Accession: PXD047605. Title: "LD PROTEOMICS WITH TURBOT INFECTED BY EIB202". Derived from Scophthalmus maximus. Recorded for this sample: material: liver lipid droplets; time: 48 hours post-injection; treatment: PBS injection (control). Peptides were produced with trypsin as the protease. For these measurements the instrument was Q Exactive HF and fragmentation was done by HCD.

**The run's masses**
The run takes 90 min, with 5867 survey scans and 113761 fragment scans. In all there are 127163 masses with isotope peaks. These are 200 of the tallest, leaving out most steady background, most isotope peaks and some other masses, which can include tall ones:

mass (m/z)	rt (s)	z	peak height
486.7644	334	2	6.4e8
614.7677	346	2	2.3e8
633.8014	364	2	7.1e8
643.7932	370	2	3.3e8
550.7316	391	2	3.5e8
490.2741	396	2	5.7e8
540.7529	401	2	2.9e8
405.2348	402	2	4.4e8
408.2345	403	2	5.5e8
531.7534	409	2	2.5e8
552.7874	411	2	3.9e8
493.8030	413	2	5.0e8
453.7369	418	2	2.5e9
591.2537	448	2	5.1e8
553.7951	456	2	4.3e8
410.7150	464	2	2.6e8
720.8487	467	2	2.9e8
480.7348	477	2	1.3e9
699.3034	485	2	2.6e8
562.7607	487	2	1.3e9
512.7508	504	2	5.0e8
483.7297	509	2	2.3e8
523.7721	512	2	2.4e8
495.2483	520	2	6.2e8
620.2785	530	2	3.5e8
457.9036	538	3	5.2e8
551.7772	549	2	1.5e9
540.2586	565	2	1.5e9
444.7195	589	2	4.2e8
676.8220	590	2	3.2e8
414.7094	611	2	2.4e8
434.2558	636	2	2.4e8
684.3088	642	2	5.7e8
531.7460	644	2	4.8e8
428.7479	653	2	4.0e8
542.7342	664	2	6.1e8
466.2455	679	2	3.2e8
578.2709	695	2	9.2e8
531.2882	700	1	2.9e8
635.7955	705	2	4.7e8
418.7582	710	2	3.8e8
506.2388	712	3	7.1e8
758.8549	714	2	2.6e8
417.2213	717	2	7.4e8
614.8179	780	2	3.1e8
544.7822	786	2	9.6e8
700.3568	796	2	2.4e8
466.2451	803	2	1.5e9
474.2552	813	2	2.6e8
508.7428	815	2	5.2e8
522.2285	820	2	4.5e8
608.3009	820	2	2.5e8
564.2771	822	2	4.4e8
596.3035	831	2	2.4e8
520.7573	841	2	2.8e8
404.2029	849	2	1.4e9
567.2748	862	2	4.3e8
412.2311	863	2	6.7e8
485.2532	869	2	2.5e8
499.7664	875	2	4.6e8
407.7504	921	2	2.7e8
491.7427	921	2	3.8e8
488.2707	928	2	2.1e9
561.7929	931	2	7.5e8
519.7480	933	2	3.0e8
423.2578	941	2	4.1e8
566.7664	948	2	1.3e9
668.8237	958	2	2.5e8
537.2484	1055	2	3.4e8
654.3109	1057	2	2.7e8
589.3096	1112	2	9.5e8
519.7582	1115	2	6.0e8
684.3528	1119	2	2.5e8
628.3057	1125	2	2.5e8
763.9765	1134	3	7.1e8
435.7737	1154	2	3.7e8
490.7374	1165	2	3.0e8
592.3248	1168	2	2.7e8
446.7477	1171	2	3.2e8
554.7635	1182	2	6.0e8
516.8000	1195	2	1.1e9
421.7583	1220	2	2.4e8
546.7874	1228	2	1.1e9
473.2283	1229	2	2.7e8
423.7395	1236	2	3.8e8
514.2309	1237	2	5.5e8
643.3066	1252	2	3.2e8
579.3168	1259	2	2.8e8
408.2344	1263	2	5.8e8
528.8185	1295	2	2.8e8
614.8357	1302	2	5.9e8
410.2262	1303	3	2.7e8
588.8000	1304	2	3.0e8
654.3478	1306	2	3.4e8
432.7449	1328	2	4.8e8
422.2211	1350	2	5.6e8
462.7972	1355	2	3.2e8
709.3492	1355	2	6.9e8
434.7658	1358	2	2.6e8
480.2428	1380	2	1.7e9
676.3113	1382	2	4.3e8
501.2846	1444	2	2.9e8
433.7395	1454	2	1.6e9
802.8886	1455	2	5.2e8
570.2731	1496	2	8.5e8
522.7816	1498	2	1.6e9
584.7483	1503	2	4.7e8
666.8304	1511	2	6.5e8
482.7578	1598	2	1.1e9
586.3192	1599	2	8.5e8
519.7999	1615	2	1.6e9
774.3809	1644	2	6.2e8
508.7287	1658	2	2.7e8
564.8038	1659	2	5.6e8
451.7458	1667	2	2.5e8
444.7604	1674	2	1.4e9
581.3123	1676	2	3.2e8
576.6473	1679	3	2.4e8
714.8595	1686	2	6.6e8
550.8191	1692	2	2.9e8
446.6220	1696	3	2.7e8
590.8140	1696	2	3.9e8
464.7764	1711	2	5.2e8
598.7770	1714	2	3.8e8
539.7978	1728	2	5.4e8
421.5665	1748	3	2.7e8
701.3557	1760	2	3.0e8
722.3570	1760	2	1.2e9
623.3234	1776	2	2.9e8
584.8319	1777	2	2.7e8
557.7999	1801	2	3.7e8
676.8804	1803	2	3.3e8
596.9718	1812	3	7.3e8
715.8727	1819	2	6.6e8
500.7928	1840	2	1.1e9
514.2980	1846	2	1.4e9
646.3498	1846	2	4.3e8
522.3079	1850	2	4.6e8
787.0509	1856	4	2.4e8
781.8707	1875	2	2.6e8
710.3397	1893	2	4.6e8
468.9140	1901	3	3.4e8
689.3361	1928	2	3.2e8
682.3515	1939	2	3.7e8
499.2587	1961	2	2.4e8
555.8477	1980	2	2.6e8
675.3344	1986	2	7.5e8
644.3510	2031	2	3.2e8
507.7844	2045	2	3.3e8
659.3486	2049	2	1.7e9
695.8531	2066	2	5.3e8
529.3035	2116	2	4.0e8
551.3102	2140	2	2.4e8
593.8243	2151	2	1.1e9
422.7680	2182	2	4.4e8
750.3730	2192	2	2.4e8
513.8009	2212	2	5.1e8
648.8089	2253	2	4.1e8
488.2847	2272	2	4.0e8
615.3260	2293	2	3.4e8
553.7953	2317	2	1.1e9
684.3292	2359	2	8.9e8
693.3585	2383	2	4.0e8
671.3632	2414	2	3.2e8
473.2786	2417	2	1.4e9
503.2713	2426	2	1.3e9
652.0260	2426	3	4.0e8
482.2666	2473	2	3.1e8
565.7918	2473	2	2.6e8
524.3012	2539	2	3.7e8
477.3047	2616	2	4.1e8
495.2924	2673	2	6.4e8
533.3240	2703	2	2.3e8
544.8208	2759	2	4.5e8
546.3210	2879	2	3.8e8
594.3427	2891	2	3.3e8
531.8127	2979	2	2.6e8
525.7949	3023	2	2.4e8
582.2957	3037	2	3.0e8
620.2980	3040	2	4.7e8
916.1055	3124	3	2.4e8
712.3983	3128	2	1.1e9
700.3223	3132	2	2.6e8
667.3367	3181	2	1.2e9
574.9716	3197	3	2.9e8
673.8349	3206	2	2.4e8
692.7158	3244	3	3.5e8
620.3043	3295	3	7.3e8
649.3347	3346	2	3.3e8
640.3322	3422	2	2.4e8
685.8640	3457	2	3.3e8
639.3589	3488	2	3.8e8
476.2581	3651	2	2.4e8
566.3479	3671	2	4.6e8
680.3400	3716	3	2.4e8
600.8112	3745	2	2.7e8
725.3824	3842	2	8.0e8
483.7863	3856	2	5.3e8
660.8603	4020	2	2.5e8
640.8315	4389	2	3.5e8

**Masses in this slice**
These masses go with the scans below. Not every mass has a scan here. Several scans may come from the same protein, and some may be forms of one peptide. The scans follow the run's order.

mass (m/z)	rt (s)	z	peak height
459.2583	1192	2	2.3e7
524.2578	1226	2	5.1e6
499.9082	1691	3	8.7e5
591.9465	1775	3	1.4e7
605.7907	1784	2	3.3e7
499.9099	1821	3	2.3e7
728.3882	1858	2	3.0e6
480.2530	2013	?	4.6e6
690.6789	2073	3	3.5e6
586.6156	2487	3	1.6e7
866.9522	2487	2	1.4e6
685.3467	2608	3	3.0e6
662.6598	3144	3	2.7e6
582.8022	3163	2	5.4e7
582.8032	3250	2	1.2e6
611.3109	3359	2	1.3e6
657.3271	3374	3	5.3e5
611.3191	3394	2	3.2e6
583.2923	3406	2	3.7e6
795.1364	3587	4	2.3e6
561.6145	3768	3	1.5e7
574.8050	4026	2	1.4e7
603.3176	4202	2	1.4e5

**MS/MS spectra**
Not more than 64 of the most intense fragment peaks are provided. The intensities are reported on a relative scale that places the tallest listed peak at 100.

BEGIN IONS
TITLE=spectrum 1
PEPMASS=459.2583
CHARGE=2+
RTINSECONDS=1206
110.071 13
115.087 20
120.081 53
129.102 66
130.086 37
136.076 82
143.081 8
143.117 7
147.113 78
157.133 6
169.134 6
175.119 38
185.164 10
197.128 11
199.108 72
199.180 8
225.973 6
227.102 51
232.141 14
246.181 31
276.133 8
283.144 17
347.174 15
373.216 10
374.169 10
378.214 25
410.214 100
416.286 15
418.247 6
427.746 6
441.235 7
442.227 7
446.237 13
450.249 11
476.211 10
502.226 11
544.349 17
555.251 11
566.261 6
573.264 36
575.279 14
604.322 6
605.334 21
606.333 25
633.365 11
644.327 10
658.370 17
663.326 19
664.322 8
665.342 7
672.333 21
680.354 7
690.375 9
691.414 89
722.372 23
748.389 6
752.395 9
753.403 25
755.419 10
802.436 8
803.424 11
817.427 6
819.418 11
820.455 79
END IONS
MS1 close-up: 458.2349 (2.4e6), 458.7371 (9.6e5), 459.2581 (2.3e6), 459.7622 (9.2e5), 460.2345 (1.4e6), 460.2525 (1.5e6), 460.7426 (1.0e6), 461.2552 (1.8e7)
Ranking:
  PEFQAVVK	0.99
Source protein: Apolipoprotein A-II (apoa2, A0A8D3A066)
Fragment ions: 120.08 -> imm(F), 129.10 -> y1-18, 130.09 -> y1-17, 147.11 -> y1, 199.11 -> a2, 227.10 -> b2, 246.18 -> y2, 276.13 -> int FQ, 374.17 -> b3, 416.29 -> y4, 446.24 -> int FQAV, 450.25 -> precursor-18^2, 476.21 -> int EFQA, 502.23 -> b4, 544.35 -> y5, 555.25 -> b5-18, 573.26 -> b5, 672.33 -> b6, 691.41 -> y6, 802.44 -> y7-18, 803.42 -> y7-17, 820.46 -> y7

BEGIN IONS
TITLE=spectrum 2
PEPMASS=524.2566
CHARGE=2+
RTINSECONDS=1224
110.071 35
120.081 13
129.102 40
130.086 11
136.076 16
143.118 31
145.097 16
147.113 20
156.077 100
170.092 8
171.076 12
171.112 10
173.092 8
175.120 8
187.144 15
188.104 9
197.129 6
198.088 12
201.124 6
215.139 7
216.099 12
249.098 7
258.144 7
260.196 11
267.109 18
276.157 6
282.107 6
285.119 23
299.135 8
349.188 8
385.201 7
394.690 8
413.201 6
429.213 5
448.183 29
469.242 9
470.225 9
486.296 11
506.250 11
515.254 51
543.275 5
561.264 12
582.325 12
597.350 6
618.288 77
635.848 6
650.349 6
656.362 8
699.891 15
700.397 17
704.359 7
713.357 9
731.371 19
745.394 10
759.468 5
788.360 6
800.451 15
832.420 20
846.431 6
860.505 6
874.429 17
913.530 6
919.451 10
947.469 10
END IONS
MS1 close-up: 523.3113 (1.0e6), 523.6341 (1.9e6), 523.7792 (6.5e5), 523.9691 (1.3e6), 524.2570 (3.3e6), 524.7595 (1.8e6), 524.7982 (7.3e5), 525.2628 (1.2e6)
Ranking:
  QSTLGLYEH	0.99
Source protein: Apolipoprotein A-II (apoa2, A0A8D3A066)
Fragment ions: 110.07 -> imm(H), 136.08 -> imm(Y), 143.12 -> int LG-28, 156.08 -> y1, 171.11 -> int LG, 187.14 -> int TL-28, 188.10 -> a2, 197.13 -> int TL-18, 198.09 -> b2-18, 215.14 -> int TL, 216.10 -> b2, 267.11 -> y2-18, 285.12 -> y2, 299.14 -> b3-18, 413.20 -> b4-17, 448.18 -> y3, 469.24 -> b5-18, 470.23 -> b5-17, 515.25 -> precursor-18^2, 561.26 -> y4, 582.33 -> b6-18, 618.29 -> y5, 713.36 -> y6-18, 731.37 -> y6, 745.39 -> b7-18, 832.42 -> y7, 874.43 -> b8-18, 919.45 -> y8

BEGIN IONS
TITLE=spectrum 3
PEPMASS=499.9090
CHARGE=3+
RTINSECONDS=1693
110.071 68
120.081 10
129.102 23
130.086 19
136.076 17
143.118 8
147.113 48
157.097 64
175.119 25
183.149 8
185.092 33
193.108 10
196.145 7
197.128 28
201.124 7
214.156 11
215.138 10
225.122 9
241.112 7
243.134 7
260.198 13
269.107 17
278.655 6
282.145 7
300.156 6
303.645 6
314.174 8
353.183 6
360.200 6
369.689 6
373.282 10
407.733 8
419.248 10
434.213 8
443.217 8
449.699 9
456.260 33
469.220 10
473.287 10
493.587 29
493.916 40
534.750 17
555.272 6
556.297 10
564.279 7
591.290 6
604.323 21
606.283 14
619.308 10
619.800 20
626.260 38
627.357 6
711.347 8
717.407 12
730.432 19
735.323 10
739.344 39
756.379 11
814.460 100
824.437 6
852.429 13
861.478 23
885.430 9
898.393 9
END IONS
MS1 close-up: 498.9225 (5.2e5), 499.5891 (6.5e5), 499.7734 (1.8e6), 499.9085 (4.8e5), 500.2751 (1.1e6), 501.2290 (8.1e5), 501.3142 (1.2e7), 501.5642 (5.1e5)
Compared with scan 2, this peptide measures about 450.21 Da heavier. Shifted by that mass: scan 2's y1 to 606.28 (y4 here), y2 to 735.32 (y5 here), y3 to 898.39 (y6 here).
Ranking:
  QSTLGLYEHYMR	0.90
Source protein: Apolipoprotein A-II (apoa2, A0A8D3A066)
Fragment ions: 110.07 -> imm(H), 136.08 -> imm(Y), 175.12 -> y1, 303.65 -> y4^2, 449.70 -> y6^2, 469.22 -> y3, 534.75 -> y8^2, 591.29 -> y9^2, 606.28 -> y4, 735.32 -> y5, 898.39 -> y6

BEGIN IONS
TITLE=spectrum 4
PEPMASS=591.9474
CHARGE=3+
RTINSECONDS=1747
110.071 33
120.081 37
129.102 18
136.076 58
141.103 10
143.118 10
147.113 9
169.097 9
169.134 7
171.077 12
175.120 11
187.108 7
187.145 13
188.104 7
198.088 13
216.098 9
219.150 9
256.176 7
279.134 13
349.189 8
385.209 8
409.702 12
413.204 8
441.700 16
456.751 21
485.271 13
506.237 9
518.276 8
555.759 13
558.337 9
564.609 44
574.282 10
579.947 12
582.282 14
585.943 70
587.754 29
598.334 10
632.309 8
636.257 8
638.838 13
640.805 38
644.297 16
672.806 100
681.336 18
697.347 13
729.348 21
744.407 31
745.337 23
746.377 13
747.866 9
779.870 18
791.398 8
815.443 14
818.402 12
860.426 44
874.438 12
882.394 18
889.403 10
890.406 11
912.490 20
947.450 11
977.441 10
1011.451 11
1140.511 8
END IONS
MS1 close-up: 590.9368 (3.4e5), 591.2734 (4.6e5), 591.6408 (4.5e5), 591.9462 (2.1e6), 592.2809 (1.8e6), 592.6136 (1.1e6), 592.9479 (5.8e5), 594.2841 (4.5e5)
Against scan 3, the neutral mass is about 276.12 Da heavier. Shifted by that mass, divided by the ion's charge: that scan's y3 to 745.34 (y5 here), y4 to 882.39 (y6 here), y4^2 to 441.70 (y6^2 here), y6^2 to 587.75 (y8^2 here), y8^2 to 672.81 (y10^2 here).
Ranking:
  QSTLGLYEHYM(ox)RPY	0.99
Source protein: Apolipoprotein A-II (apoa2, A0A8D3A066)
Fragment ions: 110.07 -> imm(H), 136.08 -> imm(Y), 188.10 -> a2, 198.09 -> b2-18, 216.10 -> b2, 279.13 -> y2, 409.70 -> y6-64^2, 413.20 -> b4-17, 441.70 -> y6^2, 518.28 -> y4-64, 555.76 -> y8-64^2, 585.94 -> precursor-18^3, 587.75 -> y8^2, 640.81 -> y10-64^2, 644.30 -> y9^2, 672.81 -> y10^2, 681.34 -> y5-64, 697.35 -> y11-64^2, 729.35 -> y11^2, 745.34 -> y5, 746.38 -> b7-17, 779.87 -> y12^2, 874.44 -> b8-18, 882.39 -> y6

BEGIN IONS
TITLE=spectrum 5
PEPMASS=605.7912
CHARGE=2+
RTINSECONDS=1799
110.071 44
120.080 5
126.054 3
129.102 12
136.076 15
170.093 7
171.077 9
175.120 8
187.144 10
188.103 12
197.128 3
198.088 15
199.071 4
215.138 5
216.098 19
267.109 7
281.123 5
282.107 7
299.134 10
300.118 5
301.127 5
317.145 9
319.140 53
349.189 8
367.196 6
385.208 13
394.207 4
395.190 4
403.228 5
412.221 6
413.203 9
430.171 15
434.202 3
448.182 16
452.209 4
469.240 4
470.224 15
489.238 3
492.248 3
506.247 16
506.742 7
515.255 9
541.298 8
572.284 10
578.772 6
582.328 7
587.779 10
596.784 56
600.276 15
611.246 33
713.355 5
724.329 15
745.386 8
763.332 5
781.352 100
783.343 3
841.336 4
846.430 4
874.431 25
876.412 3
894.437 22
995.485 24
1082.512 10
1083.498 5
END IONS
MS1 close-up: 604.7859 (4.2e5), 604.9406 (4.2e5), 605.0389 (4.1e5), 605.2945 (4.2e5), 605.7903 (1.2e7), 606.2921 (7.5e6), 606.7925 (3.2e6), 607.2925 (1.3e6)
Relative to scan 2, the neutral mass is about 163.07 Da heavier. The peaks in common include that scan's b2. Moved by the same mass: that scan's y1 to 319.14 (y2 here), y2 to 448.18 (y3 here), y3 to 611.25 (y4 here), y4 to 724.33 (y5 here), y5 to 781.35 (y6 here).
Ranking:
  QSTLGLYEHY	0.99
Source protein: Apolipoprotein A-II (apoa2, A0A8D3A066)
Fragment ions: 110.07 -> imm(H), 136.08 -> imm(Y), 187.14 -> int TL-28, 188.10 -> a2, 197.13 -> int TL-18, 198.09 -> b2-18, 199.07 -> b2-17, 215.14 -> int TL, 216.10 -> b2, 267.11 -> int EH, 299.13 -> b3-18, 300.12 -> b3-17, 301.13 -> y2-18, 317.15 -> b3, 319.14 -> y2, 412.22 -> b4-18, 413.20 -> b4-17, 430.17 -> y3-18, 448.18 -> y3, 469.24 -> b5-18, 470.22 -> b5-17, 489.24 -> y8-18^2, 506.25 -> b9-18^2, 506.74 -> b9-17^2, 515.26 -> b9^2, 582.33 -> b6-18, 596.78 -> precursor-18^2, 611.25 -> y4, 724.33 -> y5, 745.39 -> b7-18, 781.35 -> y6, 874.43 -> b8-18, 894.44 -> y7, 995.49 -> y8, 1082.51 -> y9

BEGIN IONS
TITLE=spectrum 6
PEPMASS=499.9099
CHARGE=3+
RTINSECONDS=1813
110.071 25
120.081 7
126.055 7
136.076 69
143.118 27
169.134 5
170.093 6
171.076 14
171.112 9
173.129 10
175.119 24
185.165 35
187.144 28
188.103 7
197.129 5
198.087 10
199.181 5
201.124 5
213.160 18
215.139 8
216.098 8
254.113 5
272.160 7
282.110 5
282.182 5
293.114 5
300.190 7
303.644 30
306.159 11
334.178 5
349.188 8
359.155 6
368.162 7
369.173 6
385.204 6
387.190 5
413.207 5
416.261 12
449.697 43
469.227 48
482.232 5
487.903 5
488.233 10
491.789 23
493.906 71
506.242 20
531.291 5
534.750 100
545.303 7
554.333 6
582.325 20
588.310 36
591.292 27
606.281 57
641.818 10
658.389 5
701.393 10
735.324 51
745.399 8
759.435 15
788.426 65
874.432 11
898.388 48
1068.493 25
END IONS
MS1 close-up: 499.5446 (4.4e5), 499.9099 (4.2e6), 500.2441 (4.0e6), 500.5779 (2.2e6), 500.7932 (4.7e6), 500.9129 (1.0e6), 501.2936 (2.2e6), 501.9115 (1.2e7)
The same precursor as scan 3, but 2 min later. Recurring here: that scan's y3, y4, y4^2, y5, y6, y6^2, y8^2 and y9^2.
Ranking:
  QSTLGLYEHYMR	0.99
Source protein: Apolipoprotein A-II (apoa2, A0A8D3A066)
Fragment ions: 110.07 -> imm(H), 136.08 -> imm(Y), 143.12 -> int LG-28, 171.11 -> int LG, 175.12 -> y1, 187.14 -> int TL-28, 188.10 -> a2, 197.13 -> int TL-18, 198.09 -> b2-18, 215.14 -> int TL, 216.10 -> b2, 272.16 -> int TLG, 293.11 -> int YE, 303.64 -> y4^2, 306.16 -> y2, 334.18 -> int GLY, 368.16 -> y5^2, 413.21 -> b4-17, 449.70 -> y6^2, 469.23 -> y3, 493.91 -> precursor-18^3, 506.24 -> y7^2, 534.75 -> y8^2, 582.33 -> b6-18, 591.29 -> y9^2, 606.28 -> y4, 641.82 -> y10^2, 735.32 -> y5, 874.43 -> b8-18, 898.39 -> y6, 1068.49 -> y8

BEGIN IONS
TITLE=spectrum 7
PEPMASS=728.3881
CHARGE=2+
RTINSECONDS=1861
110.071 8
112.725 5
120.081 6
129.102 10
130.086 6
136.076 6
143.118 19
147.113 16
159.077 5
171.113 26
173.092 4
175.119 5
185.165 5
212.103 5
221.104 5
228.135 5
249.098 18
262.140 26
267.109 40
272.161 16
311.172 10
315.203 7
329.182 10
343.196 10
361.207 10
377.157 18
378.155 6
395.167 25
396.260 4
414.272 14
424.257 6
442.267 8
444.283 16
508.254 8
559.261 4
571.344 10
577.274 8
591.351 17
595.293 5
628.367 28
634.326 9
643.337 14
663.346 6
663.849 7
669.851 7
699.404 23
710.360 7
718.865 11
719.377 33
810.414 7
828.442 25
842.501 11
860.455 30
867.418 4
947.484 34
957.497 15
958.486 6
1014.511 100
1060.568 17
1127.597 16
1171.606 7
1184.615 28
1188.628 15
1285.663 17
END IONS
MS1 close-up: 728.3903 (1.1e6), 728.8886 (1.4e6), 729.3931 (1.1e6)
Ranking:
  VATGLGEEAGPLVDK	0.99
Source protein: Apolipoprotein A-II (apoa2, A0A8D3A066)
Fragment ions: 129.10 -> y1-18, 130.09 -> y1-17, 143.12 -> a2, 147.11 -> y1, 159.08 -> int TG, 171.11 -> b2, 173.09 -> int AT, 228.14 -> int GLG, 262.14 -> y2, 272.16 -> b3, 311.17 -> b4-18, 329.18 -> b4, 343.20 -> y3-18, 361.21 -> y3, 414.27 -> a5, 424.26 -> b5-18, 442.27 -> b5, 571.34 -> y5, 628.37 -> y6, 634.33 -> y13-18^2, 643.34 -> y13^2, 669.85 -> y14-18^2, 699.40 -> y7, 719.38 -> precursor-18^2, 828.44 -> y8, 867.42 -> b10-18, 957.50 -> y9, 1014.51 -> y10, 1127.60 -> y11, 1184.62 -> y12, 1285.66 -> y13
Looks chimeric with: EHQISPGDFPSLK (2+, m/z 727.87): 267.11 -> b2, 395.17 -> b3, 444.28 -> y4, 508.25 -> b4, 591.35 -> y5, 860.46 -> y8, 947.48 -> y9, 1060.57 -> y10, 1188.63 -> y11

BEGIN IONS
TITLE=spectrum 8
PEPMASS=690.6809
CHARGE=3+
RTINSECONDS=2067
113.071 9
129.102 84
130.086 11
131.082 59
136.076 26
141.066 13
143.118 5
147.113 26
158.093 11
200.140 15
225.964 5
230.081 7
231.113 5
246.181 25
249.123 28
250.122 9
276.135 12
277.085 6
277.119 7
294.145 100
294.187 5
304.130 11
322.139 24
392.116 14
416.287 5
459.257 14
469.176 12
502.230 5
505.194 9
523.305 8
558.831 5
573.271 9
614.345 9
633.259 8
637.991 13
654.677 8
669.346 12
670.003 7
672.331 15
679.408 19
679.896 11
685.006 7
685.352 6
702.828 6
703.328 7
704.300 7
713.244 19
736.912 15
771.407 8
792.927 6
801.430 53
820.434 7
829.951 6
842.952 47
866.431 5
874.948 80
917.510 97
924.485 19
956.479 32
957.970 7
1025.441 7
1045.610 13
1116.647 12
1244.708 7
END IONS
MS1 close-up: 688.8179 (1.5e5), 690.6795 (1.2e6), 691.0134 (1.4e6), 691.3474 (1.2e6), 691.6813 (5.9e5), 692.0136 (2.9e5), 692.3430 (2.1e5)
Relative to scan 1, the neutral mass is about 1152.52 Da heavier. The peaks in common include that scan's y1, y2 and y4.
Ranking:
  (cam)-TYM(ox)EDLQAKPEFQAVVK	0.75
Source protein: Apolipoprotein A-II (apoa2, A0A8D3A066), if the peptide is right
Fragment ions: 129.10 -> y1-18, 130.09 -> y1-17, 131.08 -> a1, 136.08 -> imm(Y), 147.11 -> y1, 200.14 -> int AK, 246.18 -> y2, 249.12 -> int EF-28, 276.14 -> int FQ, 277.09 -> int M(ox)E, 277.12 -> int EF, 294.15 -> a2, 304.13 -> b2-18, 322.14 -> b2, 416.29 -> y4, 459.26 -> y8^2, 469.18 -> b3, 502.23 -> int PEFQ, 505.19 -> int M(ox)EDL, 523.31 -> y9^2, 558.83 -> y10^2, 573.27 -> int PEFQA, 614.35 -> y11-17^2, 637.99 -> y16^3, 669.35 -> precursor-64^3, 672.33 -> int PEFQAV, 685.01 -> precursor-17^3, 713.24 -> b5, 736.91 -> y13^2, 792.93 -> y14-17^2, 801.43 -> y14^2, 842.95 -> y15-64^2, 866.43 -> y15-17^2, 874.95 -> y15^2, 917.51 -> y8, 924.49 -> y16-64^2, 956.48 -> y16^2, 1045.61 -> y9, 1116.65 -> y10, 1244.71 -> y11

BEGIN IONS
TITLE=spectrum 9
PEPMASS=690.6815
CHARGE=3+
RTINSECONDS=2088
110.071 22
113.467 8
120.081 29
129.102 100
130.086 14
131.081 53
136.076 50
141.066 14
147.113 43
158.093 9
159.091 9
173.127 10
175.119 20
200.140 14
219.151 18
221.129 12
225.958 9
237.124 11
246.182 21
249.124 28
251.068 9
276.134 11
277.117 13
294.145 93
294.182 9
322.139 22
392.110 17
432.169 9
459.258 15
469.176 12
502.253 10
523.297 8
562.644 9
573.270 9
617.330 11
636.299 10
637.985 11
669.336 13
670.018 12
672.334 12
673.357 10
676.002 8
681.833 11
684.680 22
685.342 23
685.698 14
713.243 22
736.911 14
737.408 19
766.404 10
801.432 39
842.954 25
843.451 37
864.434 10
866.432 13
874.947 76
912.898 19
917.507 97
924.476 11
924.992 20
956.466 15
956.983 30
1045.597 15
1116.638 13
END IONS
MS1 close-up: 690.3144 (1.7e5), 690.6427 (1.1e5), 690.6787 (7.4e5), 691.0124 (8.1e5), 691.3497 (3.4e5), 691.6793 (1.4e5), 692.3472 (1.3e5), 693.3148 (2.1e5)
Ranking:
  (cam)-TYM(ox)EDLQAKPEFQAVVK	0.80
Source protein: Apolipoprotein A-II (apoa2, A0A8D3A066), if the peptide is right
Fragment ions: 120.08 -> imm(F), 129.10 -> y1-18, 130.09 -> y1-17, 131.08 -> a1, 136.08 -> imm(Y), 147.11 -> y1, 173.13 -> y3^2, 200.14 -> int AK, 246.18 -> y2, 249.12 -> int EF-28, 276.13 -> int FQ, 277.12 -> int EF, 294.15 -> a2, 322.14 -> b2, 392.11 -> int M(ox)ED, 459.26 -> y8^2, 469.18 -> b3, 523.30 -> y9^2, 573.27 -> int PEFQA, 637.99 -> y16^3, 672.33 -> int PEFQAV, 684.68 -> precursor-18^3, 713.24 -> b5, 736.91 -> y13^2, 737.41 -> y13^2 iso1, 801.43 -> y14^2, 866.43 -> y15-17^2, 874.95 -> y15^2, 917.51 -> y8, 924.48 -> y16-64^2, 956.47 -> y16^2, 1045.60 -> y9, 1116.64 -> y10

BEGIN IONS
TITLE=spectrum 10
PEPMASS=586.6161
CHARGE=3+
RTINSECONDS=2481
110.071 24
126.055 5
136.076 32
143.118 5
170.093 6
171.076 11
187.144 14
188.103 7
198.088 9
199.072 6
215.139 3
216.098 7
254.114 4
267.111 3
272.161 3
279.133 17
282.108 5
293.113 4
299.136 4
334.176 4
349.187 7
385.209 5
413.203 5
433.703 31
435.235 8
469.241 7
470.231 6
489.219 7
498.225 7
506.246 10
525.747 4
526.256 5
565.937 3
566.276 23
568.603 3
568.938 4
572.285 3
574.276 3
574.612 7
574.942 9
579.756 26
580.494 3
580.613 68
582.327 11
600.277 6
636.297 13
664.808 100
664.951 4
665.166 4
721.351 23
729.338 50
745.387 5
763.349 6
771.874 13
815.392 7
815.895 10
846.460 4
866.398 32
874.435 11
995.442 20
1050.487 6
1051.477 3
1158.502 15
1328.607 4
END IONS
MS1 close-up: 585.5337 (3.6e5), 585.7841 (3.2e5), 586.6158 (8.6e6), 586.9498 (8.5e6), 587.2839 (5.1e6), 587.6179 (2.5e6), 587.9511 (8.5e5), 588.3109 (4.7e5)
Relative to scan 4, this peptide measures about 15.99 Da lighter. Shared peaks include scan 4's b2 and y2. Moved by the same mass, divided by the ion's charge: scan 4's y5 to 729.34, y6 to 866.40, y6^2 to 433.70, y8^2 to 579.76, y9^2 to 636.30.
Ranking:
  QSTLGLYEHYMRPY	0.99
Source protein: Apolipoprotein A-II (apoa2, A0A8D3A066)
Fragment ions: 110.07 -> imm(H), 136.08 -> imm(Y), 187.14 -> int TL-28, 188.10 -> a2, 198.09 -> b2-18, 199.07 -> b2-17, 215.14 -> int TL, 216.10 -> b2, 267.11 -> int EH, 272.16 -> int TLG, 279.13 -> y2, 293.11 -> int YE, 299.14 -> b3-18, 334.18 -> int GLY, 413.20 -> b4-17, 433.70 -> y6^2, 435.24 -> y3, 469.24 -> b5-18, 489.22 -> y7-18^2, 498.23 -> y7^2, 506.25 -> b9-18^2, 566.28 -> y4, 579.76 -> y8^2, 580.61 -> precursor-18^3, 582.33 -> b6-18, 636.30 -> y9^2, 664.81 -> y10^2, 721.35 -> y11^2, 729.34 -> y5, 745.39 -> b7-18, 771.87 -> y12^2, 815.39 -> y13^2, 815.90 -> y13^2 iso1, 866.40 -> y6, 874.44 -> b8-18, 995.44 -> y7, 1158.50 -> y8, 1328.61 -> y10

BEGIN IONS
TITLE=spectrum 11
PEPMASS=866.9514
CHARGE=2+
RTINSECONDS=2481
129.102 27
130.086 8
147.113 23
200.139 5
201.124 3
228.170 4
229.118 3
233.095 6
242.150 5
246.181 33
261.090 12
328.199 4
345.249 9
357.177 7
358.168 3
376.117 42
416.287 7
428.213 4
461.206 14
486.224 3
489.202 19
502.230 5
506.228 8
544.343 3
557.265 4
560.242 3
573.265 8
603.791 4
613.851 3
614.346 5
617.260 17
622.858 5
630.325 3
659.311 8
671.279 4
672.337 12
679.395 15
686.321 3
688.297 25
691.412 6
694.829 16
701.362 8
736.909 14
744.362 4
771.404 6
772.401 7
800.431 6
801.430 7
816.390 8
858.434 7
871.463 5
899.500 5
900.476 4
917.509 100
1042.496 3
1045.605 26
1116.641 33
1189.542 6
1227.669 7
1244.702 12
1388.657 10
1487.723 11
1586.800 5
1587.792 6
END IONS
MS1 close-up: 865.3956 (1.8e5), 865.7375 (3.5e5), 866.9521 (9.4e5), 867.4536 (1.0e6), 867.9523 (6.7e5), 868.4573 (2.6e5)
Against scan 1, this peptide measures about 815.39 Da heavier. Shared peaks include scan 1's y1, y2, y4, y5 and y6. Shifted by that mass: that scan's b2 to 1042.50 (b9 here), b5 to 1388.66 (b12 here), b6 to 1487.72 (b13 here).
Ranking:
  MEDLQAKPEFQAVVK	0.99
Source protein: Apolipoprotein A-II (apoa2, A0A8D3A066)
Fragment ions: 129.10 -> y1-18, 130.09 -> y1-17, 147.11 -> y1, 200.14 -> int AK, 201.12 -> int DL-28, 228.17 -> y2-18, 229.12 -> int DL, 233.10 -> a2, 242.15 -> int LQ, 246.18 -> y2, 261.09 -> b2, 328.20 -> int QAK, 345.25 -> y3, 357.18 -> int DLQ, 376.12 -> b3, 416.29 -> y4, 428.21 -> int DLQA, 461.21 -> a4, 489.20 -> b4, 502.23 -> int PEFQ, 544.34 -> y5, 573.27 -> int PEFQA, 613.85 -> y11-18^2, 614.35 -> y11-17^2, 617.26 -> b5, 622.86 -> y11^2, 659.31 -> b11^2, 672.34 -> int PEFQAV, 679.40 -> y12^2, 686.32 -> b12-17^2, 688.30 -> b6, 691.41 -> y6, 694.83 -> b12^2, 736.91 -> y13^2, 744.36 -> b13^2, 801.43 -> y14^2, 816.39 -> b7, 858.43 -> precursor-17^2, 899.50 -> y8-18, 900.48 -> y8-17, 917.51 -> y8, 1042.50 -> b9, 1045.61 -> y9, 1116.64 -> y10, 1227.67 -> y11-17, 1244.70 -> y11, 1388.66 -> b12, 1487.72 -> b13, 1586.80 -> b14, 1587.79 -> b14 iso1

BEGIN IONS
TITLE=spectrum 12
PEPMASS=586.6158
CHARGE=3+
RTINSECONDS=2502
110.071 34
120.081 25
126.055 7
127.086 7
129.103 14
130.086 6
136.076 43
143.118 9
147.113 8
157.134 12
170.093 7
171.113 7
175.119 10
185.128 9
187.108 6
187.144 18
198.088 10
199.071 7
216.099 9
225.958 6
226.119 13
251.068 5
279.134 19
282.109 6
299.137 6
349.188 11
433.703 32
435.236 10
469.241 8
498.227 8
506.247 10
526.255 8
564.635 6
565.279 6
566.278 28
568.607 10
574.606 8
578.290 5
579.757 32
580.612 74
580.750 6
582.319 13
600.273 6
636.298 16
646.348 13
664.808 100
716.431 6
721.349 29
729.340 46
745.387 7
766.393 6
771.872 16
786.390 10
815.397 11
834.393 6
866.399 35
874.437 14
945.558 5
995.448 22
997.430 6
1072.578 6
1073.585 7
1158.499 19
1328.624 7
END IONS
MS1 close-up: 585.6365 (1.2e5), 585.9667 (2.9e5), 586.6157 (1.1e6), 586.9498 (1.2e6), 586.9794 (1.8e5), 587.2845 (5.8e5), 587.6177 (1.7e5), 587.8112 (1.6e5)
Same precursor as scan 10 and at about the same time. Recurring here: scan 10's y8, y8^2, y9^2, y10, y10^2, y11^2, y12^2 and y13^2.
Ranking:
  QSTLGLYEHYMRPY	0.99
Source protein: Apolipoprotein A-II (apoa2, A0A8D3A066)
Fragment ions: 110.07 -> imm(H), 136.08 -> imm(Y), 143.12 -> int LG-28, 171.11 -> int LG, 198.09 -> b2-18, 199.07 -> b2-17, 216.10 -> b2, 279.13 -> y2, 299.14 -> b3-18, 433.70 -> y6^2, 435.24 -> y3, 469.24 -> b5-18, 498.23 -> y7^2, 506.25 -> b9-18^2, 566.28 -> y4, 579.76 -> y8^2, 580.61 -> precursor-18^3, 582.32 -> b6-18, 636.30 -> y9^2, 664.81 -> y10^2, 721.35 -> y11^2, 729.34 -> y5, 745.39 -> b7-18, 771.87 -> y12^2, 815.40 -> y13^2, 866.40 -> y6, 874.44 -> b8-18, 995.45 -> y7, 1158.50 -> y8, 1328.62 -> y10

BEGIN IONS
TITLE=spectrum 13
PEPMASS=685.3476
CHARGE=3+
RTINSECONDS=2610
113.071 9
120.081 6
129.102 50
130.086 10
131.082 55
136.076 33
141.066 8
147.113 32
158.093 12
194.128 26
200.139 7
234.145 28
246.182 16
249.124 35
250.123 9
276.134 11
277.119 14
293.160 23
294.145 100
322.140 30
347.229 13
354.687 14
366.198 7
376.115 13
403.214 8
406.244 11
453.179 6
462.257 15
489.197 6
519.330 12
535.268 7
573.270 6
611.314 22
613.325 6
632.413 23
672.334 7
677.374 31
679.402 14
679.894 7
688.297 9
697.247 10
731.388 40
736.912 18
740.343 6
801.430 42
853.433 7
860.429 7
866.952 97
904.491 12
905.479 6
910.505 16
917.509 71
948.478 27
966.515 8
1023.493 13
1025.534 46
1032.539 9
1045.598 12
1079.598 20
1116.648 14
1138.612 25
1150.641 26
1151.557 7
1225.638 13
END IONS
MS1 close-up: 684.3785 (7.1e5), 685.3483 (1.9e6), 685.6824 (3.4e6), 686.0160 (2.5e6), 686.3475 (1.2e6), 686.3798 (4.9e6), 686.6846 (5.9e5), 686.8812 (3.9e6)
Against scan 11, this peptide measures about 321.13 Da heavier. The peaks in common include scan 11's y1, y2, y8, y9, y10, y12^2, y13^2 and y14^2. Shifted by that mass: scan 11's b3 to 697.25 (b5 here).
Ranking:
  (cam)-TYMEDLQAKPEFQAVVK	0.75
Source protein: Apolipoprotein A-II (apoa2, A0A8D3A066), if the peptide is right
Fragment ions: 120.08 -> imm(F), 129.10 -> y1-18, 130.09 -> y1-17, 131.08 -> a1, 136.08 -> imm(Y), 147.11 -> y1, 200.14 -> int AK, 246.18 -> y2, 249.12 -> int EF-28, 276.13 -> int FQ, 277.12 -> int EF, 294.15 -> a2, 322.14 -> b2, 376.12 -> int MED, 453.18 -> b3, 489.20 -> int MEDL, 573.27 -> int PEFQA, 672.33 -> int PEFQAV, 679.40 -> y12^2, 697.25 -> b5, 736.91 -> y13^2, 801.43 -> y14^2, 866.95 -> y15^2, 917.51 -> y8, 948.48 -> y16^2, 1045.60 -> y9, 1116.65 -> y10

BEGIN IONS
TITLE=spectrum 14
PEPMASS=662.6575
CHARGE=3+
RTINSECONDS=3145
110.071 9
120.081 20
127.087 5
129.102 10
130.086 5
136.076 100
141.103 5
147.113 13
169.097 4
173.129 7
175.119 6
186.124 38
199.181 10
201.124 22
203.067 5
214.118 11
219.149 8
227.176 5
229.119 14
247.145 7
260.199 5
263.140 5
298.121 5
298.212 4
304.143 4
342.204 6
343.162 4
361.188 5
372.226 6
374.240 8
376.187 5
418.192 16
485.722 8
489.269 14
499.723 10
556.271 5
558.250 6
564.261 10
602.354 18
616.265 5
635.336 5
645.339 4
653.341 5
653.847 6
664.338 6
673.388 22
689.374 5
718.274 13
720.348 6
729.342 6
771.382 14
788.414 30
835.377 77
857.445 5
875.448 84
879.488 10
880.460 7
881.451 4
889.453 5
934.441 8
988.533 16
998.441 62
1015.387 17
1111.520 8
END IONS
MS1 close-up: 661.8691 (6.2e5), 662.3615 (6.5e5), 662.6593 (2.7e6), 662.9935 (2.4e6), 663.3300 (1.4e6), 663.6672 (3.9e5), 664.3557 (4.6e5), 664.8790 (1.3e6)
Ranking:
  M(ox)RPYVGDYLSDAIDNIK	0.98
Source protein: Apolipoprotein A-II (apoa2, A0A8D3A066)
Fragment ions: 129.10 -> y1-18, 130.09 -> y1-17, 136.08 -> imm(Y), 147.11 -> y1, 173.13 -> int LS-28, 201.12 -> int LS, 203.07 -> int SD, 229.12 -> int ID, 260.20 -> y2, 263.14 -> int YV, 304.14 -> b2, 343.16 -> int IDN, 374.24 -> y3, 418.19 -> b7^2, 489.27 -> y4, 499.72 -> b8^2, 556.27 -> b9^2, 564.26 -> b4, 602.35 -> y5, 673.39 -> y6, 720.35 -> b6, 771.38 -> y7-17, 788.41 -> y7, 835.38 -> b7, 857.45 -> y8-18, 875.45 -> y8, 934.44 -> b8-64, 988.53 -> y9, 998.44 -> b8, 1111.52 -> b9

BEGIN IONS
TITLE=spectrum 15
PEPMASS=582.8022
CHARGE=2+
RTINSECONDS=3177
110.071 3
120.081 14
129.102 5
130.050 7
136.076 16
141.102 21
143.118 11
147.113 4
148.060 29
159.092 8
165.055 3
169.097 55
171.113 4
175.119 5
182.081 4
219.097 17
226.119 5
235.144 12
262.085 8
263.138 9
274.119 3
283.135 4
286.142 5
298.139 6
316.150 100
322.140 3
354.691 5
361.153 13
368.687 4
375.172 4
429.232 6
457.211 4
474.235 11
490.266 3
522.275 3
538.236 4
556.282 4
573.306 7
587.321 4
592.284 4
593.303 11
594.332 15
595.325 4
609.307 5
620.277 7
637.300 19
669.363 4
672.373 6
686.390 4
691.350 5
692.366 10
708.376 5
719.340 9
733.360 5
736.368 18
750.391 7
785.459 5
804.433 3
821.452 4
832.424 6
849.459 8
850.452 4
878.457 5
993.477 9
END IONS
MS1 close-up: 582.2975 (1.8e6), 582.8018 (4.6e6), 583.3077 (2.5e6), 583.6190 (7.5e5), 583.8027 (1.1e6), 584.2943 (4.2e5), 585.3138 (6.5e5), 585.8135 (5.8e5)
Ranking:
  VYLNM(ox)VLPAE	0.99
Source protein: Apolipoprotein A-II (apoa2, A0A8D3A066)
Fragment ions: 130.05 -> y1-18, 136.08 -> imm(Y), 141.10 -> int PA-28, 148.06 -> y1, 169.10 -> int PA, 219.10 -> y2, 235.14 -> a2, 262.09 -> int NM(ox), 263.14 -> b2, 298.14 -> y3-18, 316.15 -> y3, 361.15 -> int NM(ox)V, 375.17 -> int LNM(ox), 429.23 -> y4, 474.24 -> int LNM(ox)V, 490.27 -> b4, 609.31 -> a5, 620.28 -> b5-17, 637.30 -> b5, 672.37 -> b6-64, 708.38 -> a6, 719.34 -> b6-17, 736.37 -> b6, 785.46 -> b7-64, 821.45 -> a7, 832.42 -> b7-17, 849.46 -> b7

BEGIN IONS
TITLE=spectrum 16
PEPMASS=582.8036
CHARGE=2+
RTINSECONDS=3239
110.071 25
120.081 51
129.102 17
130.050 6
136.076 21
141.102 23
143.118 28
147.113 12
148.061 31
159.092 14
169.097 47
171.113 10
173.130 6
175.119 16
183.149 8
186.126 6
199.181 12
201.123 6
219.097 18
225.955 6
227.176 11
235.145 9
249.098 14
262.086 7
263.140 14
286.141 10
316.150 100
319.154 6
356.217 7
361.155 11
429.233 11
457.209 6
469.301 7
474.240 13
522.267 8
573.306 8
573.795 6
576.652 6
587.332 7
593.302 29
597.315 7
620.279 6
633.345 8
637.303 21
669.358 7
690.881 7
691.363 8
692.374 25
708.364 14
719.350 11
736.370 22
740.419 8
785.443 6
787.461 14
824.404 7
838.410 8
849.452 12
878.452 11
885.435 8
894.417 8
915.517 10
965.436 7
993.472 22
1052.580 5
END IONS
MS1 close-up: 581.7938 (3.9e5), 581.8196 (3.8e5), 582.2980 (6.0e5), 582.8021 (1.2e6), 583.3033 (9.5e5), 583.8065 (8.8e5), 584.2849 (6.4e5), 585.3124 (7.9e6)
The same precursor as scan 15. Recurring here: scan 15's b2, b5, b6, b7, y1, y2, y3 and y4.
Ranking:
  VYLNM(ox)VLPAE	0.99
Source protein: Apolipoprotein A-II (apoa2, A0A8D3A066)
Fragment ions: 130.05 -> y1-18, 136.08 -> imm(Y), 148.06 -> y1, 219.10 -> y2, 235.15 -> a2, 263.14 -> b2, 316.15 -> y3, 361.16 -> int NM(ox)V, 429.23 -> y4, 474.24 -> int LNM(ox)V, 573.31 -> b5-64, 573.80 -> precursor-18^2, 620.28 -> b5-17, 637.30 -> b5, 719.35 -> b6-17, 736.37 -> b6, 849.45 -> b7, 885.44 -> y8-17

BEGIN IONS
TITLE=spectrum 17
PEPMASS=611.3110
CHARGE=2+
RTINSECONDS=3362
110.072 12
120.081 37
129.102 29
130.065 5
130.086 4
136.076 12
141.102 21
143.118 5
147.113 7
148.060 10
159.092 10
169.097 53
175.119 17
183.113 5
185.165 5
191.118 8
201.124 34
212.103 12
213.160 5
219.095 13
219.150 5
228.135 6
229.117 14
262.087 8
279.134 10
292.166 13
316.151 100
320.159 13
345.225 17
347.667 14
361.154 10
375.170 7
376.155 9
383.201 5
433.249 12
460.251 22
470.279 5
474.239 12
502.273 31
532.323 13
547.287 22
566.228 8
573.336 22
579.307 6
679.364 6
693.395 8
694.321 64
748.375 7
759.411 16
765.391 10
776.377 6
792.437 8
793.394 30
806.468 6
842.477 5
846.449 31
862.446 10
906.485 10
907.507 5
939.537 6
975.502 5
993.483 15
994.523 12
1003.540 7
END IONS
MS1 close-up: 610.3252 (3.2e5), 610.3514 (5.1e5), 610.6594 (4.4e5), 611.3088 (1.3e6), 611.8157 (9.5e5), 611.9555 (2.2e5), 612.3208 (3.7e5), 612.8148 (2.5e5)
Compared with scan 16, the neutral mass is about 57.01 Da heavier. Recurring here: scan 16's y1, y2 and y3. Moved by the same mass: scan 16's b2 to 320.16, b5 to 694.32, b6 to 793.39, b7 to 906.49.
Ranking:
  (cam)-VYLNM(ox)VLPAE	0.70
Source protein: Apolipoprotein A-II (apoa2, A0A8D3A066), if the peptide is right
Fragment ions: 129.10 -> a1, 136.08 -> imm(Y), 148.06 -> y1, 219.10 -> y2, 292.17 -> a2, 316.15 -> y3, 320.16 -> b2, 361.15 -> int NM(ox)V, 375.17 -> int LNM(ox), 433.25 -> b3, 474.24 -> int LNM(ox)V, 547.29 -> b4, 694.32 -> b5, 765.39 -> a6, 776.38 -> b6-17, 793.39 -> b6, 842.48 -> b7-64, 906.49 -> b7, 1003.54 -> b8

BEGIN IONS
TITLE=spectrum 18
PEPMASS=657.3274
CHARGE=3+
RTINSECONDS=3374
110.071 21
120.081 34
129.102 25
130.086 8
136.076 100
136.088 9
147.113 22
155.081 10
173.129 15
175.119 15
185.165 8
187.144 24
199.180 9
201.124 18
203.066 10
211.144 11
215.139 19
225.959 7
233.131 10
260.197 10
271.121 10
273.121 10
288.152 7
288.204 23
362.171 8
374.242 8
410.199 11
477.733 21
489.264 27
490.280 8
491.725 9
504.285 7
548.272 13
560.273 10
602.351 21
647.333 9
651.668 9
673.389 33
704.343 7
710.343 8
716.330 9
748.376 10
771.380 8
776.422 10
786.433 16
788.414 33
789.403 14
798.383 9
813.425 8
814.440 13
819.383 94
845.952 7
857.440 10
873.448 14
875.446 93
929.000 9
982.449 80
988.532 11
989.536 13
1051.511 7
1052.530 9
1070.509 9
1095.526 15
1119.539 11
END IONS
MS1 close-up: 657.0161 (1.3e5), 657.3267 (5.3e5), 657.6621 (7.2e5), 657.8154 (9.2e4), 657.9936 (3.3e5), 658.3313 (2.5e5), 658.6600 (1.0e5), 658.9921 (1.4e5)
Compared with scan 14, the neutral mass is about 15.99 Da lighter. Shared peaks include scan 14's y2, y3, y4, y5, y6, y7, y8 and y9. Moved by the same mass, divided by the ion's charge: scan 14's b2 to 288.15, b4 to 548.27, b6 to 704.34, b7 to 819.38, b7^2 to 410.20.
Ranking:
  MRPYVGDYLSDAIDNIK	0.99
Source protein: Apolipoprotein A-II (apoa2, A0A8D3A066)
Fragment ions: 129.10 -> y1-18, 130.09 -> y1-17, 136.08 -> imm(Y), 147.11 -> y1, 173.13 -> int LS-28, 201.12 -> int LS, 203.07 -> int SD, 260.20 -> y2, 271.12 -> b2-17, 288.15 -> b2, 374.24 -> y3, 410.20 -> b7^2, 489.26 -> y4, 491.73 -> b8^2, 548.27 -> b4, 602.35 -> y5, 647.33 -> b5, 673.39 -> y6, 704.34 -> b6, 771.38 -> y7-17, 788.41 -> y7, 819.38 -> b7, 857.44 -> y8-18, 875.45 -> y8, 982.45 -> b8, 988.53 -> y9, 989.54 -> y9 iso1, 1095.53 -> b9

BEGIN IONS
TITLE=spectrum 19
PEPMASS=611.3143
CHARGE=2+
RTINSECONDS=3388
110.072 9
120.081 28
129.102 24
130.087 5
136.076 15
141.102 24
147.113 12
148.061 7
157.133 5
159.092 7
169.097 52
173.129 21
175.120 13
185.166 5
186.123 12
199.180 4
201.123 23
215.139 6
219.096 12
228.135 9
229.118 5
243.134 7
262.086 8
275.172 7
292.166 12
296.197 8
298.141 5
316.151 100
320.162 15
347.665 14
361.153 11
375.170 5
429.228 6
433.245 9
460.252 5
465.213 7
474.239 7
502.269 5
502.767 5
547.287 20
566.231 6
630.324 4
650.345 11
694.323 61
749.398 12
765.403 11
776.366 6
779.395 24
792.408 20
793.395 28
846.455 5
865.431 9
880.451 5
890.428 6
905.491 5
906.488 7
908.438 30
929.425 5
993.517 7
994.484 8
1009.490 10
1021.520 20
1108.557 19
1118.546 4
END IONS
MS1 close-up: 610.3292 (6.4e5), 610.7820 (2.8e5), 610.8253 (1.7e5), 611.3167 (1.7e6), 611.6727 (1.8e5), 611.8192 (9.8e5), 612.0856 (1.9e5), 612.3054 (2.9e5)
Compared with scan 16, the neutral mass is about 57.02 Da heavier. The peaks in common include scan 16's y1, y2, y3 and y4. Moved by the same mass: that scan's b2 to 320.16, b5 to 694.32, b6 to 793.40, b7 to 906.49.
Ranking:
  (cam)-VYLNM(ox)VLPAE	0.70
Source protein: Apolipoprotein A-II (apoa2, A0A8D3A066), if the peptide is right
Fragment ions: 129.10 -> a1, 136.08 -> imm(Y), 148.06 -> y1, 219.10 -> y2, 292.17 -> a2, 298.14 -> y3-18, 316.15 -> y3, 320.16 -> b2, 361.15 -> int NM(ox)V, 375.17 -> int LNM(ox), 429.23 -> y4, 433.25 -> b3, 474.24 -> int LNM(ox)V, 547.29 -> b4, 630.32 -> b5-64, 694.32 -> b5, 776.37 -> b6-17, 793.40 -> b6, 906.49 -> b7

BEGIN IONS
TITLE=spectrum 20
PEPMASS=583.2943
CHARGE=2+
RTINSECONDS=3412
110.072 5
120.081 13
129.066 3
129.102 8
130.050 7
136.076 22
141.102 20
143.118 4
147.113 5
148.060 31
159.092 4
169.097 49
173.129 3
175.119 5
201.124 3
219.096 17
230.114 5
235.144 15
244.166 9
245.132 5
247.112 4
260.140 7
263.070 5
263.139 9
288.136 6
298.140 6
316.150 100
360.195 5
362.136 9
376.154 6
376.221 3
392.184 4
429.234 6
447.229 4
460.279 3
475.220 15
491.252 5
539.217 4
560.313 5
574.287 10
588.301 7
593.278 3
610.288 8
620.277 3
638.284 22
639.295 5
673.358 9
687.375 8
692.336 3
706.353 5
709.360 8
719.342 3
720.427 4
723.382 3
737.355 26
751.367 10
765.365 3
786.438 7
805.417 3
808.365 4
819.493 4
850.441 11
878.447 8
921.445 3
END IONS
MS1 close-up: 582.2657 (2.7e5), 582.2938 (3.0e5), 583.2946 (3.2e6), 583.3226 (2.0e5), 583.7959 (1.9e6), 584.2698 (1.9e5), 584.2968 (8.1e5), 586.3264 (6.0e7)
Against scan 16, this peptide measures about 0.98 Da heavier. The peaks in common include scan 16's b2, y1, y2, y3 and y4. Shifted by that mass: scan 16's b5 to 638.28, b6 to 737.36, b7 to 850.44.
Ranking:
  VYLN(deam)M(ox)VLPAE	0.99
Source protein: Apolipoprotein A-II (apoa2, A0A8D3A066)
Fragment ions: 130.05 -> y1-18, 136.08 -> imm(Y), 141.10 -> int PA-28, 148.06 -> y1, 169.10 -> int PA, 219.10 -> y2, 235.14 -> a2, 245.13 -> b2-18, 247.11 -> int M(ox)V, 263.07 -> int N(deam)M(ox), 263.14 -> b2, 298.14 -> y3-18, 316.15 -> y3, 360.20 -> int M(ox)VL, 362.14 -> int N(deam)M(ox)V, 376.15 -> int LN(deam)M(ox), 376.22 -> b3, 392.18 -> int YLN(deam), 429.23 -> y4, 475.22 -> int LN(deam)M(ox)V, 491.25 -> b4, 539.22 -> int YLN(deam)M(ox), 574.29 -> precursor-18^2, 610.29 -> a5, 620.28 -> b5-18, 638.28 -> b5, 673.36 -> b6-64, 709.36 -> a6, 719.34 -> b6-18, 737.36 -> b6, 786.44 -> b7-64, 850.44 -> b7

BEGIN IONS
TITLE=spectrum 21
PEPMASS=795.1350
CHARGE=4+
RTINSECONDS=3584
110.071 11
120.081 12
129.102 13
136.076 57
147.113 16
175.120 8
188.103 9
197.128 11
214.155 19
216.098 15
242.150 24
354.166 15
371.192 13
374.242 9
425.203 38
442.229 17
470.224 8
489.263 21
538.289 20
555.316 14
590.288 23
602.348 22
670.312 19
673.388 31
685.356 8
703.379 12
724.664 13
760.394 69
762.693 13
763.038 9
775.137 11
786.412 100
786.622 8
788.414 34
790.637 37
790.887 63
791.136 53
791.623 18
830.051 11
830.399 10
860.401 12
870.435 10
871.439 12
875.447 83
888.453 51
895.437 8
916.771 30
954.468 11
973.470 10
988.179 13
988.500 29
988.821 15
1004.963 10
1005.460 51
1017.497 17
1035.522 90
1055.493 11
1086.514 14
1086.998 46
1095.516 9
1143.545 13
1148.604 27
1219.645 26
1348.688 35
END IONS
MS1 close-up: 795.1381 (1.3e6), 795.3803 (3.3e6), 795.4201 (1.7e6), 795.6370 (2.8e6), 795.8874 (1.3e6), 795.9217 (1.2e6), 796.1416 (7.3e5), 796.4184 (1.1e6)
Compared with scan 14, the neutral mass is about 1191.56 Da heavier. Recurring here: that scan's y1, y3, y4, y5, y6, y7 and y8. Moved by the same mass, divided by the ion's charge: that scan's b8^2 to 1095.52 (b18^2 here).
Ranking:
  QSTLGLYEHYM(ox)RPYVGDYLSDAIDNIK	0.99
Source protein: Apolipoprotein A-II (apoa2, A0A8D3A066)
Fragment ions: 110.07 -> imm(H), 129.10 -> y1-18, 136.08 -> imm(Y), 147.11 -> y1, 188.10 -> a2, 216.10 -> b2, 374.24 -> y3, 470.22 -> b5-17, 489.26 -> y4, 602.35 -> y5, 670.31 -> b11^2, 673.39 -> y6, 762.69 -> y19^3, 788.41 -> y7, 790.64 -> precursor-18^4, 790.89 -> precursor-17^4, 791.14 -> precursor-17^4 iso1, 875.45 -> y8, 916.77 -> y23^3, 954.47 -> y24^3, 1004.96 -> b17-18^2, 1005.46 -> b17-17^2, 1087.00 -> b18-17^2, 1095.52 -> b18^2, 1143.55 -> y19^2
Looks chimeric with: QLEALFQGLTDQAR (2+, m/z 795.42): 175.12 -> y1, 242.15 -> b2, 371.19 -> b3, 442.23 -> b4, 555.32 -> b5, 590.29 -> y5, 760.39 -> y7, 888.45 -> y8, 1035.52 -> y9, 1148.60 -> y10, 1219.65 -> y11, 1348.69 -> y12

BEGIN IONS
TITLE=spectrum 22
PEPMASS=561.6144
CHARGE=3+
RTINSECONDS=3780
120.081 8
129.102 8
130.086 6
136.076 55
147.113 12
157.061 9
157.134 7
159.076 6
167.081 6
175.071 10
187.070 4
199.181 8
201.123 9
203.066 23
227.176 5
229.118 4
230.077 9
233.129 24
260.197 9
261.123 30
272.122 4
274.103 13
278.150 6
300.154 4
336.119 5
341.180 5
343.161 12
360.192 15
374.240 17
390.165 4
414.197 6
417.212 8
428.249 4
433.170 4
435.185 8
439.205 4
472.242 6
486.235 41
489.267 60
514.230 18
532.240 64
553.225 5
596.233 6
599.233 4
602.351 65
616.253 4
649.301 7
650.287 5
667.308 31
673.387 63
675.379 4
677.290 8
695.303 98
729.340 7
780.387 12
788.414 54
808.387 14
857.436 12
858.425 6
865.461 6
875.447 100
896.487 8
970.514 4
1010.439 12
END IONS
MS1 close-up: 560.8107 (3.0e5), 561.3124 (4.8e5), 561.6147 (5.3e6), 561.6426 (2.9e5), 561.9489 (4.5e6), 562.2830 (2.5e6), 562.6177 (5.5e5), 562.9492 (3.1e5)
Compared with scan 18, this peptide measures about 287.14 Da lighter. Shared peaks include that scan's y1, y2, y3, y4, y5, y6, y7 and y8. Moved by the same mass: scan 18's b5 to 360.19 (b3 here), b6 to 417.21 (b4 here), b7 to 532.24 (b5 here), b8 to 695.30 (b6 here), b9 to 808.39 (b7 here).
Ranking:
  PYVGDYLSDAIDNIK	0.99
Source protein: Apolipoprotein A-II (apoa2, A0A8D3A066)
Fragment ions: 129.10 -> y1-18, 130.09 -> y1-17, 136.08 -> imm(Y), 147.11 -> y1, 159.08 -> int DA-28, 175.07 -> int SD-28, 187.07 -> int DA, 201.12 -> int LS, 203.07 -> int SD, 229.12 -> int ID, 230.08 -> int DN, 233.13 -> a2, 260.20 -> y2, 261.12 -> b2, 272.12 -> int VGD, 274.10 -> int SDA, 300.15 -> int DAI, 336.12 -> int GDY, 343.16 -> int IDN, 360.19 -> b3, 374.24 -> y3, 414.20 -> int AIDN, 417.21 -> b4, 435.19 -> int YVGD, 472.24 -> y4-17, 489.27 -> y4, 514.23 -> b5-18, 532.24 -> b5, 602.35 -> y5, 667.31 -> a6, 673.39 -> y6, 677.29 -> b6-18, 695.30 -> b6, 780.39 -> a7, 788.41 -> y7, 808.39 -> b7, 857.44 -> y8-18, 858.43 -> y8-17, 875.45 -> y8, 970.51 -> y9-18, 1010.44 -> b9

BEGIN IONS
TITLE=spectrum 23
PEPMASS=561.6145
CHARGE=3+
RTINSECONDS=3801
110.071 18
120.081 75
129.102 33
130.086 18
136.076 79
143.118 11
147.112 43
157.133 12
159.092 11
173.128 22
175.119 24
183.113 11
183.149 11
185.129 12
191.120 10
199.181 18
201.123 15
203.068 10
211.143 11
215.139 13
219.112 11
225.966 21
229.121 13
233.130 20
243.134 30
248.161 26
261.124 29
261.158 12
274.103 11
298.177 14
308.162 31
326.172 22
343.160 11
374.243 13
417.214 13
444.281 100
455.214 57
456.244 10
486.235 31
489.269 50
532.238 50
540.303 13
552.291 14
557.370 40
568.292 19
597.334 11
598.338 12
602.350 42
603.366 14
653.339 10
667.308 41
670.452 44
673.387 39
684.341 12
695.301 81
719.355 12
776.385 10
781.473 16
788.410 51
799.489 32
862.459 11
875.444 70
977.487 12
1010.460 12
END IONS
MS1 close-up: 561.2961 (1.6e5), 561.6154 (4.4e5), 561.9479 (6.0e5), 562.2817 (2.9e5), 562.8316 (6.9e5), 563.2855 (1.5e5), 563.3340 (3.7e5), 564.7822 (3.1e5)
Same precursor as scan 22 and at about the same time. Recurring here: that scan's b9, y1, y3, y4, y5, y6, y7 and y8.
Ranking:
  PYVGDYLSDAIDNIK	0.99
Source protein: Apolipoprotein A-II (apoa2, A0A8D3A066)
Fragment ions: 129.10 -> y1-18, 130.09 -> y1-17, 136.08 -> imm(Y), 147.11 -> y1, 233.13 -> a2, 261.12 -> b2, 274.10 -> int SDA, 343.16 -> int IDN, 374.24 -> y3, 417.21 -> b4, 456.24 -> int IDNI, 489.27 -> y4, 532.24 -> b5, 602.35 -> y5, 667.31 -> a6, 673.39 -> y6, 695.30 -> b6, 788.41 -> y7, 875.44 -> y8, 1010.46 -> b9

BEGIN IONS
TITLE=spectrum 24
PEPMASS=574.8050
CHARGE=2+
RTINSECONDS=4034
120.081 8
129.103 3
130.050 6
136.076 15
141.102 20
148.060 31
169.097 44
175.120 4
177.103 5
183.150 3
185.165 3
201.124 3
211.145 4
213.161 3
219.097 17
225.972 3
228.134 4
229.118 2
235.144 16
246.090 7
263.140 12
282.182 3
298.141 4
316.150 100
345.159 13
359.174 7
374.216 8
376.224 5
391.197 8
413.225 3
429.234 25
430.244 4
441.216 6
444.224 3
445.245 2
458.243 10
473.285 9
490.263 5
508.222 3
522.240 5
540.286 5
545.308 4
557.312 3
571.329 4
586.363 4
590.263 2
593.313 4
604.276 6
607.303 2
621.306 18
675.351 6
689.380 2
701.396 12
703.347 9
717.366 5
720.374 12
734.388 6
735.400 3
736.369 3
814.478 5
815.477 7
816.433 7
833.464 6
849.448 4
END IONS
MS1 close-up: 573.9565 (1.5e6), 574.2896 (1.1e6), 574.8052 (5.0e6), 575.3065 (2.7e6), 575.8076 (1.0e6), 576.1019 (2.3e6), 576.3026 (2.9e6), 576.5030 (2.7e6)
Against scan 15, the neutral mass is about 15.99 Da lighter. The peaks in common include that scan's b2, b4, y1, y2, y3 and y4. Shifted by that mass: scan 15's b5 to 621.31, b6 to 720.37, b7 to 833.46.
Ranking:
  VYLNMVLPAE	0.99
Source protein: Apolipoprotein A-II (apoa2, A0A8D3A066)
Fragment ions: 130.05 -> y1-18, 136.08 -> imm(Y), 141.10 -> int PA-28, 148.06 -> y1, 169.10 -> int PA, 183.15 -> int LP-28, 185.17 -> int VL-28, 211.15 -> int LP, 213.16 -> int VL, 219.10 -> y2, 228.13 -> int LN, 235.14 -> a2, 246.09 -> int NM, 263.14 -> b2, 282.18 -> int LPA, 298.14 -> y3-18, 316.15 -> y3, 345.16 -> int NMV, 359.17 -> int LNM, 376.22 -> b3, 391.20 -> int YLN, 429.23 -> y4, 458.24 -> int LNMV, 490.26 -> b4, 522.24 -> int YLNM, 593.31 -> a5, 604.28 -> b5-17, 621.31 -> b5, 703.35 -> b6-17, 720.37 -> b6, 816.43 -> b7-17, 833.46 -> b7
Looks chimeric with: GFGTDEDAIIDIVAQR (3+, m/z 573.96): 175.12 -> y1, 374.22 -> y3, 473.29 -> y4, 586.36 -> y5, 701.40 -> y6, 814.48 -> y7

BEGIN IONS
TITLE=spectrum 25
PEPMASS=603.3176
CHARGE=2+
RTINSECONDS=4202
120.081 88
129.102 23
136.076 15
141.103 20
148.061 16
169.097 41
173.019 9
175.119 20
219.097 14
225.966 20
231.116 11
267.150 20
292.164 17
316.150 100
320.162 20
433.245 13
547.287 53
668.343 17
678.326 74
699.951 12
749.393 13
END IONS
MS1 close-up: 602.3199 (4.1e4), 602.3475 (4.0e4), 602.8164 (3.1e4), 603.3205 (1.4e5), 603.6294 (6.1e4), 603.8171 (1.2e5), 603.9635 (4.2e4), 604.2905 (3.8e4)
Compared with scan 24, this peptide measures about 57.03 Da heavier. Recurring here: scan 24's y1, y2 and y3. Shifted by that mass: that scan's b2 to 320.16, b3 to 433.25, b4 to 547.29, b5 to 678.33.
Ranking:
  (cam)-VYLNMVLPAE	0.75
Source protein: Apolipoprotein A-II (apoa2, A0A8D3A066), if the peptide is right
Fragment ions: 129.10 -> a1, 136.08 -> imm(Y), 141.10 -> int PA-28, 148.06 -> y1, 169.10 -> int PA, 219.10 -> y2, 231.12 -> int MV, 292.16 -> a2, 316.15 -> y3, 320.16 -> b2, 433.25 -> b3, 547.29 -> b4, 678.33 -> b5

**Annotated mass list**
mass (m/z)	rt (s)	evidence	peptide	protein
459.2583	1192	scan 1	PEFQAVVK	apoa2
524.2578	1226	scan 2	QSTLGLYEH	apoa2
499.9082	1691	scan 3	QSTLGLYEHYMR	apoa2
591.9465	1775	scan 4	QSTLGLYEHYM(ox)RPY	apoa2
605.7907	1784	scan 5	QSTLGLYEHY	apoa2
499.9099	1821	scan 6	QSTLGLYEHYMR	apoa2
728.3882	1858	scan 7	VATGLGEEAGPLVDK	apoa2
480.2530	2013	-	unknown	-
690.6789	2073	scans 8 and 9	(cam)-TYM(ox)EDLQAKPEFQAVVK (uncertain)	apoa2, if the peptide is right
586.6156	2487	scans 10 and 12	QSTLGLYEHYMRPY	apoa2
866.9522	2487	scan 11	MEDLQAKPEFQAVVK	apoa2
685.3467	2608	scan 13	(cam)-TYMEDLQAKPEFQAVVK (uncertain)	apoa2, if the peptide is right
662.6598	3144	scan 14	M(ox)RPYVGDYLSDAIDNIK	apoa2
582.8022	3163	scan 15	VYLNM(ox)VLPAE	apoa2
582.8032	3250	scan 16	VYLNM(ox)VLPAE	apoa2
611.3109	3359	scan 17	(cam)-VYLNM(ox)VLPAE (uncertain)	apoa2, if the peptide is right
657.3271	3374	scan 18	MRPYVGDYLSDAIDNIK	apoa2
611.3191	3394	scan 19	(cam)-VYLNM(ox)VLPAE (uncertain)	apoa2, if the peptide is right
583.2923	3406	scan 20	VYLN(deam)M(ox)VLPAE	apoa2
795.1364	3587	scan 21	QSTLGLYEHYM(ox)RPYVGDYLSDAIDNIK	apoa2
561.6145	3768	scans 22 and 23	PYVGDYLSDAIDNIK	apoa2
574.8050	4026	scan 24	VYLNMVLPAE	apoa2
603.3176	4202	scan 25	(cam)-VYLNMVLPAE (uncertain)	apoa2, if the peptide is right

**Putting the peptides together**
- Scans 1, 2, 3, 4, 5, 6, 7, 10, 11, 12, 14, 15, 16, 18, 20, 21, 22, 23 and 24: 11 peptides of Apolipoprotein A-II (apoa2, A0A8D3A066). These scans cover residues 117-146 and 149-185 of its 185 residues. Scans 8, 9, 13, 17, 19 and 25 may belong here too.